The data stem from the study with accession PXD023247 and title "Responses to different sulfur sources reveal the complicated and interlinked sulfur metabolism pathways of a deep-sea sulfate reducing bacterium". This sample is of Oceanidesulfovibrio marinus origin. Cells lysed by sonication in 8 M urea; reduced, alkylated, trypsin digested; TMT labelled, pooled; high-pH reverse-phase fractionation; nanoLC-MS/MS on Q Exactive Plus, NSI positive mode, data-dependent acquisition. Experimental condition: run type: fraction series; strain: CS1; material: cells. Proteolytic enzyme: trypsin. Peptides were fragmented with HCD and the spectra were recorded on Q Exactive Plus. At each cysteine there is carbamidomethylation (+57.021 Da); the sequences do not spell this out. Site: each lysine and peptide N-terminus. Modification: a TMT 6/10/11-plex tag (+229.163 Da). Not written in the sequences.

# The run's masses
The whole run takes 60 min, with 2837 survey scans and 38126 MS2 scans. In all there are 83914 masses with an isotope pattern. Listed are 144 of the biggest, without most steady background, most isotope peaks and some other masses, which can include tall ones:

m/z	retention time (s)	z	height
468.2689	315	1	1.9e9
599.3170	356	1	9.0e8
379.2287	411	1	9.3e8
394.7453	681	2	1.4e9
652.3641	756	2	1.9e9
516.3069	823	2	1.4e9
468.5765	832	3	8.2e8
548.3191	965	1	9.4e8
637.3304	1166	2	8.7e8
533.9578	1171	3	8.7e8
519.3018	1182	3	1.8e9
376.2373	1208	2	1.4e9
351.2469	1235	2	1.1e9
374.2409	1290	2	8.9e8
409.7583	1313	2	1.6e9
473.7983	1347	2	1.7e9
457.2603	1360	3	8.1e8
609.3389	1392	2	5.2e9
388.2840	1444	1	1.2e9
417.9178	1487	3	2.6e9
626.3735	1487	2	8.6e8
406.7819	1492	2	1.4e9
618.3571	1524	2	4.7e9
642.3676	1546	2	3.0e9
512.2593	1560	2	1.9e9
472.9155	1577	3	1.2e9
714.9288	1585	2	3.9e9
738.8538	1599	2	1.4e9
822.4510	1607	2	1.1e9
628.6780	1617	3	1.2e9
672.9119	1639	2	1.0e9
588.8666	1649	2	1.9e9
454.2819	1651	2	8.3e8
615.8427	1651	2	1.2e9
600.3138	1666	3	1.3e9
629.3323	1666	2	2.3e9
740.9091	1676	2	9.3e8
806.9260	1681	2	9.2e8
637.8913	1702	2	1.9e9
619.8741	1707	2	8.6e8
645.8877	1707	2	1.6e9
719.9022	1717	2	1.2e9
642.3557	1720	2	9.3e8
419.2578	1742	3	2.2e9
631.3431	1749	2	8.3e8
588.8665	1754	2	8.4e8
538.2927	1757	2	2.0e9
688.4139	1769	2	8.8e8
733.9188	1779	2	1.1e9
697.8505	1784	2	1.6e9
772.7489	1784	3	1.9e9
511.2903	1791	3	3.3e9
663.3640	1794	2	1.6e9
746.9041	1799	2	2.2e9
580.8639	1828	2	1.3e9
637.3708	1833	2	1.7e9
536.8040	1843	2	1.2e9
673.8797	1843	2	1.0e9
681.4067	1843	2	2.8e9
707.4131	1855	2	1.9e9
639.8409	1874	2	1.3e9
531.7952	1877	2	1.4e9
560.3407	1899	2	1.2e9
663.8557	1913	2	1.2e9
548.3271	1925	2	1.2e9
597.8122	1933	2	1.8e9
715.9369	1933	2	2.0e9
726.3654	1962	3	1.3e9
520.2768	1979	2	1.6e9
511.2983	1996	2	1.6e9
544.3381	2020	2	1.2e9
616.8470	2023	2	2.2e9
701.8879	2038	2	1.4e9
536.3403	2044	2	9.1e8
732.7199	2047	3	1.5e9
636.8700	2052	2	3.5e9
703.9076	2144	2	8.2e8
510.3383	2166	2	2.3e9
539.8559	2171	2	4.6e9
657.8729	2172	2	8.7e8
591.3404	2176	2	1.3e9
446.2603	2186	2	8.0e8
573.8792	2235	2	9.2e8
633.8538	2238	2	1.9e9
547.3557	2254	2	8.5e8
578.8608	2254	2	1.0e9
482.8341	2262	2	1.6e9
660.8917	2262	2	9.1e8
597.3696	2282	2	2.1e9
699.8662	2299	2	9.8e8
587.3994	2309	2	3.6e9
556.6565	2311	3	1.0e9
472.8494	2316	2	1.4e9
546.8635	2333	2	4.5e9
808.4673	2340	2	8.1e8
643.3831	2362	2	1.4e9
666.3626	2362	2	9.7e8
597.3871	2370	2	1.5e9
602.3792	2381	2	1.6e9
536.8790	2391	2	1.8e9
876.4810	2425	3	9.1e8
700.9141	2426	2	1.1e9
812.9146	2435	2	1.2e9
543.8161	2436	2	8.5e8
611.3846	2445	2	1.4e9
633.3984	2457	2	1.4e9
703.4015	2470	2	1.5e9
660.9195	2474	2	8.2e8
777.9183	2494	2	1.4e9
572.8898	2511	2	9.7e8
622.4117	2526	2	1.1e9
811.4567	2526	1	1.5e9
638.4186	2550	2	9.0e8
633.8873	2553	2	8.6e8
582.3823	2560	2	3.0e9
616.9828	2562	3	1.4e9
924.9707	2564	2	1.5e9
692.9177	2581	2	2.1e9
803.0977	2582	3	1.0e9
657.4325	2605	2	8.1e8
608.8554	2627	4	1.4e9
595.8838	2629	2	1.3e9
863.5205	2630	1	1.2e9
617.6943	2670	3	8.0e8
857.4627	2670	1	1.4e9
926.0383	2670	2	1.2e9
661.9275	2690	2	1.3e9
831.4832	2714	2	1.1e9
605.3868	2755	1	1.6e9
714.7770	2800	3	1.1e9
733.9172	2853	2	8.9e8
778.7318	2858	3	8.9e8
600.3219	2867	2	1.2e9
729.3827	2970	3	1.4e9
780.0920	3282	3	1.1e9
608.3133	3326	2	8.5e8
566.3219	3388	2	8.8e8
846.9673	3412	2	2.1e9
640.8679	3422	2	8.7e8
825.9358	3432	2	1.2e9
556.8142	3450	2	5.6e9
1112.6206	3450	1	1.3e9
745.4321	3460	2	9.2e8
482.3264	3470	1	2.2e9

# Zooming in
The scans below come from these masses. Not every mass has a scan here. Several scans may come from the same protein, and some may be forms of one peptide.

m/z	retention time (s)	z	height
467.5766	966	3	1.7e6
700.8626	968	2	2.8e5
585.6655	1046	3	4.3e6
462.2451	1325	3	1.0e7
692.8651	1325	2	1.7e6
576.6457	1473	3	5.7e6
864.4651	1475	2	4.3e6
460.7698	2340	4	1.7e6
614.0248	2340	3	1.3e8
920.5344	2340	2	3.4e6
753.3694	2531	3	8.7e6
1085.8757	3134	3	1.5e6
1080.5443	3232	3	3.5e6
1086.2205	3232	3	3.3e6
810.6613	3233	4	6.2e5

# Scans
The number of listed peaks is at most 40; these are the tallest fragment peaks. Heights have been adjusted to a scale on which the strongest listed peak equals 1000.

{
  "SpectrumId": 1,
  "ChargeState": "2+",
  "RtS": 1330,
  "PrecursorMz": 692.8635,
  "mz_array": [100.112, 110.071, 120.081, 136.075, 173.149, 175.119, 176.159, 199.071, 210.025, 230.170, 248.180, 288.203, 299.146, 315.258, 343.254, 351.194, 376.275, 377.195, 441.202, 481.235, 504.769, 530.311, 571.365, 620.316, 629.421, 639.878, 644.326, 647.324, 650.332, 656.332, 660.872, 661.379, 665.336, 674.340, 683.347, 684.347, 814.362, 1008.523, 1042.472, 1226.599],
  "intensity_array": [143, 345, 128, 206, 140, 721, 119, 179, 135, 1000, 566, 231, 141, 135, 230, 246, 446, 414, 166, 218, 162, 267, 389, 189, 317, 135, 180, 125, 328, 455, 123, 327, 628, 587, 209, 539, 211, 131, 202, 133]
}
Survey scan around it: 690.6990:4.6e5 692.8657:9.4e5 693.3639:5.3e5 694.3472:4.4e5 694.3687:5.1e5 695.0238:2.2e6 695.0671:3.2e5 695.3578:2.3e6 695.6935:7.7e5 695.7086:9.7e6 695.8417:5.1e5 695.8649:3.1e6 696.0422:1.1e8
Marked peaks: 110.071 is imm(H), 175.119 is y(1), 230.170 is cleaved tag, 315.258 is a(1), 343.254 is b(1), 377.195 is y(3), 504.769 is b(7)++, 571.365 is b(3), 684.347 is p-NH3++, 814.362 is y(7), 1008.523 is b(7), 1042.472 is y(9)
Possible peptides:
1) ILDNAHDMAR (prob. 0.90)
From: DNA-binding transcriptional regulator (E8L03_00645, A0ABX6NA97)

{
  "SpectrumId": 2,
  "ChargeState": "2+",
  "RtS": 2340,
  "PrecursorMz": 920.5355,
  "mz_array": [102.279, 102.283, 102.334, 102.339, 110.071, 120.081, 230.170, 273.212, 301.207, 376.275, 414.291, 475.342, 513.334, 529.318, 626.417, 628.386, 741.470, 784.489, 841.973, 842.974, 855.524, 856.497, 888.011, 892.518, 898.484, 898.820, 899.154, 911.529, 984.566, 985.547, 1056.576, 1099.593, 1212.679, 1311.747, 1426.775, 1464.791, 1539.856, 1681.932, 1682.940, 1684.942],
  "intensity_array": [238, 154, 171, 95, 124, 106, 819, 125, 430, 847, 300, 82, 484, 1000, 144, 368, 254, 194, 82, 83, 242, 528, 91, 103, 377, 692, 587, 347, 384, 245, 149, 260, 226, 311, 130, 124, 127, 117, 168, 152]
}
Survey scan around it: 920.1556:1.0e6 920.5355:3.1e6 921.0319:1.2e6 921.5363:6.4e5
Marked peaks: 110.071 is imm(H), 230.170 is cleaved tag, 273.212 is a(1), 301.207 is b(1), 376.275 is y(1), 414.291 is b(2), 513.334 is y(2), 529.318 is b(3), 626.417 is y(3), 628.386 is b(4), 741.470 is b(5), 784.489 is y(5), 855.524 is y(6), 856.497 is b(6), 911.529 is p-H2O++, 984.566 is y(7), 985.547 is b(7), 1056.576 is b(8), 1099.593 is y(8), 1212.679 is y(9), 1311.747 is y(10), 1426.775 is y(11), 1464.791 is b(12), 1539.856 is y(12)
Possible peptides:
1) AIDVIDEAGTLHK (prob. 0.99)
From: ATP-dependent Clp protease ATP-binding subunit ClpA (clpA, A0A6P1ZJ79)

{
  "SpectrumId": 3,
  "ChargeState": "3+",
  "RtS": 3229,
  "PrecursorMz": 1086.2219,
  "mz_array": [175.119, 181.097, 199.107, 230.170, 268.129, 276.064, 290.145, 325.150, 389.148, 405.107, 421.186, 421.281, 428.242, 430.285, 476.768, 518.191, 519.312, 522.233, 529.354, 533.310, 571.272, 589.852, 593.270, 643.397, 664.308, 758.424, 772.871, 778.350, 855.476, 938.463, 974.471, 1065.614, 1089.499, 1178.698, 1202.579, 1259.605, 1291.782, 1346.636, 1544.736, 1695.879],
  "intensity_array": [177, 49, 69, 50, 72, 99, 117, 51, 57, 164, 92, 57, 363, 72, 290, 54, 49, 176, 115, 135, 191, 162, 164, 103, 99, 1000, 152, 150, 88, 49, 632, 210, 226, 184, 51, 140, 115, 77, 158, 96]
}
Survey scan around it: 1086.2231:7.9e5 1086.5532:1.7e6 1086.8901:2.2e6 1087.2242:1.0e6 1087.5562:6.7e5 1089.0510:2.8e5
Marked peaks: 175.119 is y(1), 230.170 is cleaved tag, 276.064 is internal CD, 290.145 is y(2), 389.148 is internal LCD, 405.107 is internal CDE, 421.186 is y(3), 421.281 is internal PPLL, 430.285 is b(2), 518.191 is internal LCDE, 522.233 is y(4), 529.354 is b(3), 593.270 is y(5), 643.397 is b(4), 664.308 is y(6), 758.424 is b(5), 778.350 is y(7), 855.476 is b(6), 974.471 is y(9), 1065.614 is b(8), 1089.499 is y(10), 1178.698 is b(9), 1202.579 is y(11), 1259.605 is y(12), 1291.782 is b(10), 1346.636 is y(13), 1695.879 is b(13)
Possible peptides:
1) SIVNDPPLLLCDEP[Oxidation]TSGLDPVNAATMDR isolated at M+1 (prob. 0.90)
From: ABC transporter ATP-binding protein (DQK91_08290, A0A6P1ZIR2)

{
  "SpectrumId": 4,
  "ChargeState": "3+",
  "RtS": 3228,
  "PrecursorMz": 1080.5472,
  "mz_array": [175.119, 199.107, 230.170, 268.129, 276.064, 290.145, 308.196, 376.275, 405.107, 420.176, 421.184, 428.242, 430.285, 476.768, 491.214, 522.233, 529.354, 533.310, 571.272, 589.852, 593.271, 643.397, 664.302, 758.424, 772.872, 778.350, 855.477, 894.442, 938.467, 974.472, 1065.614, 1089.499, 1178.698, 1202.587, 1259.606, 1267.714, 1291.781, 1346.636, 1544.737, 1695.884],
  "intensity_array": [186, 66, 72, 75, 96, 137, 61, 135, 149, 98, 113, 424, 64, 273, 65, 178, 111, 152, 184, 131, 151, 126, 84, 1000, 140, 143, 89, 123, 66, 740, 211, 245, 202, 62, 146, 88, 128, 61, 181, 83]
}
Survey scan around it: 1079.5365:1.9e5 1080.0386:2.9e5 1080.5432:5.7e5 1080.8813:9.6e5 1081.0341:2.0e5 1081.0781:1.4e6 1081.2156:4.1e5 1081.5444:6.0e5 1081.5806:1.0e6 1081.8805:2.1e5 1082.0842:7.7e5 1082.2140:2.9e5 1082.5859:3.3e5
Marked peaks: 175.119 is y(1), 199.107 is internal PT, 230.170 is cleaved tag, 276.064 is internal CD, 290.145 is y(2), 308.196 is internal PPL, 405.107 is internal CDE, 421.184 is y(3), 430.285 is b(2), 522.233 is y(4), 529.354 is b(3), 571.272 is internal PTSGLD, 593.271 is y(5), 643.397 is b(4), 664.302 is y(6), 758.424 is b(5), 772.872 is y(15)++, 778.350 is y(7), 855.477 is b(6), 974.472 is y(9), 1065.614 is b(8), 1089.499 is y(10), 1178.698 is b(9), 1202.587 is y(11), 1259.606 is y(12), 1291.781 is b(10), 1346.636 is y(13), 1544.737 is y(15), 1695.884 is b(13)
Possible peptides:
1) SIVNDPPLLLCDEPTSGLDPVNAATMDR (prob. 0.99)
From: ABC transporter ATP-binding protein (DQK91_08290, A0A6P1ZIR2)

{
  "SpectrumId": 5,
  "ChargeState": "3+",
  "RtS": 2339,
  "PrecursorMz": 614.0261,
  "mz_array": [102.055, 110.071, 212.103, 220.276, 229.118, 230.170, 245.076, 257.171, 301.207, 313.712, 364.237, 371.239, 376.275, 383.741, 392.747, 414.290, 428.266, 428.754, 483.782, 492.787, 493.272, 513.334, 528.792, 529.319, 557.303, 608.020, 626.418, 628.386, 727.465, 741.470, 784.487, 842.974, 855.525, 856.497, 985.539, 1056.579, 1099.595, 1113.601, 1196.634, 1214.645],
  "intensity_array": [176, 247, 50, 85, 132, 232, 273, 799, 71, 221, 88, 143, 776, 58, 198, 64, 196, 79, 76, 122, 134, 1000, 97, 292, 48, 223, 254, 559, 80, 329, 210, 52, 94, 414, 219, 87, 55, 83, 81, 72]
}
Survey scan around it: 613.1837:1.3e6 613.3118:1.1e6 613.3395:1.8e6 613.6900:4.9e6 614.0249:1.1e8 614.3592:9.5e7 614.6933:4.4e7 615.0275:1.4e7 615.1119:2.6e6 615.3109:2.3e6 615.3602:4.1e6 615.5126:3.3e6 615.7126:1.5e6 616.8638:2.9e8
Same neutral mass as scan 2, in a different charge state and at about the same time. Recurring here: scan 2's b(7), b(8), y(1), y(2), y(3), y(5), y(6) and y(8).
Marked peaks: 102.055 is imm(E), 110.071 is imm(H), 229.118 is internal ID, 230.170 is cleaved tag, 245.076 is internal DE, 257.171 is y(2)++, 301.207 is b(1), 313.712 is y(3)++, 364.237 is y(4)++, 376.275 is y(1), 383.741 is y(5)-H2O++, 392.747 is y(5)++, 414.290 is b(2), 428.266 is y(6)++, 483.782 is y(7)-H2O++, 492.787 is y(7)++, 513.334 is y(2), 529.319 is b(3), 608.020 is p-H2O+++, 626.418 is y(3), 628.386 is b(4), 727.465 is y(4), 741.470 is b(5), 784.487 is y(5), 855.525 is y(6), 856.497 is b(6), 985.539 is b(7), 1056.579 is b(8), 1099.595 is y(8), 1113.601 is b(9), 1196.634 is b(10)-H2O, 1214.645 is b(10)
Possible peptides:
1) AIDVIDEAGTLHK (prob. 0.99)
From: ATP-dependent Clp protease ATP-binding subunit ClpA (clpA, A0A6P1ZJ79)

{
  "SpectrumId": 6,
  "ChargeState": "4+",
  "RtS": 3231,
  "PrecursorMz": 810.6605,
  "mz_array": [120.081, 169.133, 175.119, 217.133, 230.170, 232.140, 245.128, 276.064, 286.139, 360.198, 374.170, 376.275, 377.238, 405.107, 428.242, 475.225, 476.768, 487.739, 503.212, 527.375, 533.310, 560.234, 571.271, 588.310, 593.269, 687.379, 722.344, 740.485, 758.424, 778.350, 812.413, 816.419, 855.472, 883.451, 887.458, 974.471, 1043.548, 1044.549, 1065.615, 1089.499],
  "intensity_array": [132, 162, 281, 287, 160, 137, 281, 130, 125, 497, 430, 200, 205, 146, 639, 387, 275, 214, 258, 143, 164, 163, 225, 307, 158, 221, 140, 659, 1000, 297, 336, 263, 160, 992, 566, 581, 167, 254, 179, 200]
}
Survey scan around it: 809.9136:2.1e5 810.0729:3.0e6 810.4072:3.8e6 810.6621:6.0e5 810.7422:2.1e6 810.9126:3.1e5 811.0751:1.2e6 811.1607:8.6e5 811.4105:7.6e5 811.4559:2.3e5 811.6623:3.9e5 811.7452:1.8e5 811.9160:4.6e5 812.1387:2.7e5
The same neutral mass as scan 4, in a different charge state and at about the same time. Recurring here: scan 4's b(5), b(6), b(8), y(1), y(5), y(7), y(9) and y(10).
Marked peaks: 175.119 is y(1), 230.170 is cleaved tag, 286.139 is internal PTS, 405.107 is internal CDE, 487.739 is y(9)++, 571.271 is internal PTSGLD, 593.269 is y(5), 758.424 is b(5), 778.350 is y(7), 855.472 is b(6), 974.471 is y(9), 1065.615 is b(8), 1089.499 is y(10)
Possible peptides:
1) SIVNDPPLLLCDEPTSGLDPVNAATMDR (prob. 0.90)
From: ABC transporter ATP-binding protein (DQK91_08290, A0A6P1ZIR2)
Apparently also in the isolation window: FYGSQAPFEEGVAEVLDQGR, charge 3, m/z 810.07; its peaks: 232.140 is y(2), 360.198 is y(3), 475.225 is y(4), 588.310 is y(5), 687.379 is y(6), 812.413 is b(5), 816.419 is y(7), 883.451 is b(6), 887.458 is y(8), 1043.548 is y(10)

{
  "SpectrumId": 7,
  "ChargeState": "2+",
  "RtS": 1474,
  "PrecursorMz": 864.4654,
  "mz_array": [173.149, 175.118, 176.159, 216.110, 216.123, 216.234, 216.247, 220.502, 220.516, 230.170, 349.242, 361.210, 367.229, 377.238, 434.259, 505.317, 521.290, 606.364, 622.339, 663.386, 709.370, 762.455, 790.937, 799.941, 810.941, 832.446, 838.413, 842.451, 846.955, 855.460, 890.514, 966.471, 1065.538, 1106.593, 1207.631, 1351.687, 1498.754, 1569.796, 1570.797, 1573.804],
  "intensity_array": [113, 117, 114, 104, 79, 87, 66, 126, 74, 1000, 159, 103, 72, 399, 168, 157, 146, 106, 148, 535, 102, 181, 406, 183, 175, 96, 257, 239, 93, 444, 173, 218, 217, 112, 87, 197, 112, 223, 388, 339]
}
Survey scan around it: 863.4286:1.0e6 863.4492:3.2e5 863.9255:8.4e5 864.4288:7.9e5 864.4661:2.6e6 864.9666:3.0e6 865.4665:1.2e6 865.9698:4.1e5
Marked peaks: 230.170 is cleaved tag, 349.242 is a(1), 377.238 is b(1), 434.259 is b(2), 505.317 is y(2), 521.290 is b(3), 606.364 is y(3), 622.339 is b(4), 663.386 is y(4), 709.370 is b(5), 762.455 is y(5), 790.937 is b(11)++, 838.413 is b(6), 855.460 is p-H2O++, 890.514 is y(6), 966.471 is b(7), 1065.538 is b(8), 1106.593 is y(8), 1207.631 is y(9), 1351.687 is y(11)
Possible peptides:
1) FGSTSEQVGTKE (prob. 0.99)
From: Isoprenyl transferase (DQK91_00345, A0A6P1ZPG1)

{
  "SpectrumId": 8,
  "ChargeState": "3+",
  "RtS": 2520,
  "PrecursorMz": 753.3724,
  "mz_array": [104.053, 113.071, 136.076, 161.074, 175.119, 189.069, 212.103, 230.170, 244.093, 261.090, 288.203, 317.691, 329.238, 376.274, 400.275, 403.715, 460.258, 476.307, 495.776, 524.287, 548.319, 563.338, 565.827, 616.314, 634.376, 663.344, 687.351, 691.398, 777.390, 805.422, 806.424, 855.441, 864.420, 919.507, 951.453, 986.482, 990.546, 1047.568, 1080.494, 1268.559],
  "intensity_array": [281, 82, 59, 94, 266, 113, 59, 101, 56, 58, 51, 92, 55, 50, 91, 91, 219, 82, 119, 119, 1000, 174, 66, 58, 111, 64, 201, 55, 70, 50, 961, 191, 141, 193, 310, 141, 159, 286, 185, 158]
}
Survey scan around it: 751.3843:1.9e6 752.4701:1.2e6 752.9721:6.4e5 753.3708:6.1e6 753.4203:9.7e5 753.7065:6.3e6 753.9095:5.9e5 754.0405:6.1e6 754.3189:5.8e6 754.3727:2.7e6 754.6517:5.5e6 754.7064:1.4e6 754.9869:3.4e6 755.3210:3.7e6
Marked peaks: 104.053 is imm(M), 136.076 is imm(Y), 161.074 is internal GM-CO, 175.119 is y(1), 189.069 is internal GM, 230.170 is cleaved tag, 244.093 is internal AGD, 261.090 is internal ME, 288.203 is y(2), 329.238 is b(1), 400.275 is b(2), 548.319 is y(4), 563.338 is b(3), 634.376 is b(4), 663.344 is y(5), 691.398 is b(5), 777.390 is y(6), 806.424 is b(6), 864.420 is y(7), 919.507 is b(7), 951.453 is y(8), 990.546 is b(8), 1047.568 is b(9), 1080.494 is y(9), 1268.559 is y(11)
Possible peptides:
1) VAYAGDLAGMESSNDPYLR (prob. 0.99)
From: ABC transporter ATP-binding protein (DQK91_08290, A0A6P1ZIR2)

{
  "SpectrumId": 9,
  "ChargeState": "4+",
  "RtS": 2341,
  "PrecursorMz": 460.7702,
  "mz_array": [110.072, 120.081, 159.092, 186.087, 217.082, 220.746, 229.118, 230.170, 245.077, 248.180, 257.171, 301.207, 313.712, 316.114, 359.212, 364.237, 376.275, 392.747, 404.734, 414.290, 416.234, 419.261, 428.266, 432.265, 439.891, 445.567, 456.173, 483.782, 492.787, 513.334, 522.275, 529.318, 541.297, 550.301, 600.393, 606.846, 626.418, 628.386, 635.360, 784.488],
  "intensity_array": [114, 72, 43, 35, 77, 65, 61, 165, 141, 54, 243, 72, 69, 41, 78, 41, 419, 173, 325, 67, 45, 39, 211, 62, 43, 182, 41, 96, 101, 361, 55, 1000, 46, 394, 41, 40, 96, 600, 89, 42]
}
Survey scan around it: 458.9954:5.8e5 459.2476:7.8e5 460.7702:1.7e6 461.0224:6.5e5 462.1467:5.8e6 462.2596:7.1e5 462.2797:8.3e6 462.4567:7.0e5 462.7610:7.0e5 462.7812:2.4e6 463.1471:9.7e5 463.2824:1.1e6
The same neutral mass as scan 2, in a different charge state and at about the same time. The peaks in common include scan 2's b(1), b(2), b(3), b(4), y(1), y(2), y(3) and y(5).
Marked peaks: 110.072 is imm(H), 217.082 is internal DE-CO, 229.118 is internal ID, 230.170 is cleaved tag, 245.077 is internal DE, 257.171 is y(2)++, 301.207 is b(1), 313.712 is y(3)++, 316.114 is internal DEA, 364.237 is y(4)++, 376.275 is y(1), 392.747 is y(5)++, 414.290 is b(2), 419.261 is y(6)-H2O++, 428.266 is y(6)++, 483.782 is y(7)-H2O++, 492.787 is y(7)++, 513.334 is y(2), 529.318 is b(3), 541.297 is y(8)-H2O++, 550.301 is y(8)++, 600.393 is a(4), 606.846 is y(9)++, 626.418 is y(3), 628.386 is b(4), 784.488 is y(5)
Possible peptides:
1) AIDVIDEAGTLHK (prob. 0.99)
From: ATP-dependent Clp protease ATP-binding subunit ClpA (clpA, A0A6P1ZJ79)

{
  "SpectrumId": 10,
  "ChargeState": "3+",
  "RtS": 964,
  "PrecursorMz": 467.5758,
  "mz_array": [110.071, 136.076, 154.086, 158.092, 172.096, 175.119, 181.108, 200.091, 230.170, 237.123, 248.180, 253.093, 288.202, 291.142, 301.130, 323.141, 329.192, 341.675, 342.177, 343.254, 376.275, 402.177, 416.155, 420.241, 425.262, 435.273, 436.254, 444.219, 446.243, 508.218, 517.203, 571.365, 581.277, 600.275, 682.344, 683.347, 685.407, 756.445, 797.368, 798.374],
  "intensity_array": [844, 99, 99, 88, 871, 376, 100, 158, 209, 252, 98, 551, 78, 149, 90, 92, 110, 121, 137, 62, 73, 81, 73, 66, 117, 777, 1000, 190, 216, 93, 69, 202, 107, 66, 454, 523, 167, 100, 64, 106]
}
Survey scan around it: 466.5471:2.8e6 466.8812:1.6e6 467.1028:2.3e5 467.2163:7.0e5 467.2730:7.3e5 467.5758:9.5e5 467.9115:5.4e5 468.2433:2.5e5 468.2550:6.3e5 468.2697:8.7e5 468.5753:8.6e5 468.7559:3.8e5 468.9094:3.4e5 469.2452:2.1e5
Compared with scan 1, this peptide measures about 15.99 Da heavier. Recurring here: scan 1's b(1), b(3) and y(1).
Marked peaks: 110.071 is imm(H), 158.092 is y(1)-NH3, 175.119 is y(1), 230.170 is cleaved tag, 291.142 is y(5)-CH4SO++, 323.141 is y(5)++, 329.192 is y(3)-CH4SO, 343.254 is b(1), 444.219 is y(4)-CH4SO, 446.243 is p-CH4SO+++, 508.218 is y(4), 571.365 is b(3), 581.277 is y(5)-CH4SO, 685.407 is b(4), 756.445 is b(5)
Possible peptides:
1) ILDNAHDM[Oxidation]AR (prob. 0.99)
From: DNA-binding transcriptional regulator (E8L03_00645, A0ABX6NA97)

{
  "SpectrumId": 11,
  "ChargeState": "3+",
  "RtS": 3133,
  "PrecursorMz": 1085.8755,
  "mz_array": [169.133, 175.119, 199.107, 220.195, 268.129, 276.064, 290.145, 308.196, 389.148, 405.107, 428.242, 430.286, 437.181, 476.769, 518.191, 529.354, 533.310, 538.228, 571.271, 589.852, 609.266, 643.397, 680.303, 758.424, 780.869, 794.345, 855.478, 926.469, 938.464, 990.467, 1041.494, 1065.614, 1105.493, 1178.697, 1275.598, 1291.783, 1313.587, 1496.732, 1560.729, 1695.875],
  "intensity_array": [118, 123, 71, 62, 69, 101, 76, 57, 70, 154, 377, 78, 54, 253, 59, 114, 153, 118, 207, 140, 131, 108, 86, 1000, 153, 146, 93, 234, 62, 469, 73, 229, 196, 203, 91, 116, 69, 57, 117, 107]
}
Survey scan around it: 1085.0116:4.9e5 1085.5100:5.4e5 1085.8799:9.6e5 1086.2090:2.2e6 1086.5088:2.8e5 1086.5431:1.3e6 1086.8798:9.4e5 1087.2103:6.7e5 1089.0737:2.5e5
Relative to scan 4, the neutral mass is about 15.98 Da heavier. The peaks in common include that scan's b(5), b(6), b(8), b(9), b(10), b(13), y(1) and y(2). Shifted by that mass: scan 4's y(3) to 437.181, y(4) to 538.228, y(5) to 609.266, y(6) to 680.303, y(7) to 794.345.
Marked peaks: 175.119 is y(1), 199.107 is internal PT, 276.064 is internal CD, 290.145 is y(2), 308.196 is internal PPL, 389.148 is internal LCD, 405.107 is internal CDE, 430.286 is b(2), 437.181 is y(3), 518.191 is internal LCDE, 529.354 is b(3), 538.228 is y(4), 571.271 is internal PTSGLD, 609.266 is y(5), 643.397 is b(4), 680.303 is y(6), 758.424 is b(5), 780.869 is y(15)++, 794.345 is y(7), 855.478 is b(6), 926.469 is y(9)-CH4SO, 990.467 is y(9), 1041.494 is y(10)-CH4SO, 1065.614 is b(8), 1105.493 is y(10), 1178.697 is b(9), 1275.598 is y(12), 1291.783 is b(10), 1496.732 is y(15)-CH4SO, 1560.729 is y(15), 1695.875 is b(13)
Possible peptides:
1) SIVNDPPLLLCDEPTSGLDPVNAATM[Oxidation]DR (prob. 0.99)
From: ABC transporter ATP-binding protein (DQK91_08290, A0A6P1ZIR2)

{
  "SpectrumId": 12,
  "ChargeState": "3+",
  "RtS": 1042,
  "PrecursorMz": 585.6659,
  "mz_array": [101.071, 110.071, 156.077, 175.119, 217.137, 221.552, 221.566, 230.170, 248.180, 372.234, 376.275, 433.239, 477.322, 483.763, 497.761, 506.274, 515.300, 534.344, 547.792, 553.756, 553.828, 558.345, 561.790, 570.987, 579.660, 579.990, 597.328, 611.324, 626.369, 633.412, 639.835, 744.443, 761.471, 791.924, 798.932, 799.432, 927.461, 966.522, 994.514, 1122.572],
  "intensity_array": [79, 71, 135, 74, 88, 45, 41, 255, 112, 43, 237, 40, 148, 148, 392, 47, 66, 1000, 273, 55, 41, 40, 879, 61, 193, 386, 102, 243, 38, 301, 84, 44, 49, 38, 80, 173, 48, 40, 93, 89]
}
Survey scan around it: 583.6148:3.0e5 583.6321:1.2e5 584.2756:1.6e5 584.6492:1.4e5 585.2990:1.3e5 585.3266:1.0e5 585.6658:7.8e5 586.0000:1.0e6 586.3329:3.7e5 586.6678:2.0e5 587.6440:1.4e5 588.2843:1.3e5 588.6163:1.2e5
Marked peaks: 101.071 is imm(Q), 230.170 is cleaved tag, 372.234 is y(5)-H2O++, 376.275 is y(1), 433.239 is b(6)++, 477.322 is y(2), 497.761 is b(7)++, 534.344 is y(3), 561.790 is b(8)++, 579.660 is p-H2O+++, 579.990 is p-NH3+++, 611.324 is b(9)++, 633.412 is y(4), 639.835 is b(10)++, 744.443 is y(5)-NH3, 761.471 is y(5), 966.522 is a(7), 994.514 is b(7), 1122.572 is b(8)
Possible peptides:
1) RFGSTSEQVGTK (prob. 0.99)
From: Isoprenyl transferase (DQK91_00345, A0A6P1ZPG1)

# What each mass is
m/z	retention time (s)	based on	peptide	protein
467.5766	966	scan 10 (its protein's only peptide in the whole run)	ILDNAHDM[Oxidation]AR	DNA-binding transcriptional regulator (A0ABX6NA97) (rests on one peptide)
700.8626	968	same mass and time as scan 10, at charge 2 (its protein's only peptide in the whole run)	ILDNAHDM[Oxidation]AR	DNA-binding transcriptional regulator (A0ABX6NA97) (rests on one peptide)
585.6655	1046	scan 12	RFGSTSEQVGTK	Isoprenyl transferase (A0A6P1ZPG1)
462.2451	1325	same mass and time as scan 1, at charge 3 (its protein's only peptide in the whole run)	ILDNAHDMAR	DNA-binding transcriptional regulator (A0ABX6NA97) (rests on one peptide)
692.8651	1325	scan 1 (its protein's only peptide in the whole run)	ILDNAHDMAR	DNA-binding transcriptional regulator (A0ABX6NA97) (rests on one peptide)
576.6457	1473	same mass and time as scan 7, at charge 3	FGSTSEQVGTKE	Isoprenyl transferase (A0A6P1ZPG1)
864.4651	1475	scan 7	FGSTSEQVGTKE	Isoprenyl transferase (A0A6P1ZPG1)
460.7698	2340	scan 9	AIDVIDEAGTLHK	clpA
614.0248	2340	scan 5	AIDVIDEAGTLHK	clpA
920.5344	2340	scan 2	AIDVIDEAGTLHK	clpA
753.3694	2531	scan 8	VAYAGDLAGMESSNDPYLR	ABC transporter ATP-binding protein (A0A6P1ZIR2)
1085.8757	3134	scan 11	SIVNDPPLLLCDEPTSGLDPVNAATM[Oxidation]DR	ABC transporter ATP-binding protein (A0A6P1ZIR2)
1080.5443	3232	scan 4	SIVNDPPLLLCDEPTSGLDPVNAATMDR	ABC transporter ATP-binding protein (A0A6P1ZIR2)
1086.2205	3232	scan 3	SIVNDPPLLLCDEP[Oxidation]TSGLDPVNAATMDR isolated at M+1	ABC transporter ATP-binding protein (A0A6P1ZIR2)
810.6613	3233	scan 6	SIVNDPPLLLCDEPTSGLDPVNAATMDR	ABC transporter ATP-binding protein (A0A6P1ZIR2)

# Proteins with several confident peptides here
- Scans 3, 4, 6, 8 and 11: 2 peptides of ABC transporter ATP-binding protein (DQK91_08290, A0A6P1ZIR2). These scans cover residues 155-182 and 220-238 of its 252 residues.
- Scans 7 and 12: 2 peptides of Isoprenyl transferase (DQK91_00345, A0A6P1ZPG1). These scans cover residues 240-252 of its 252 residues.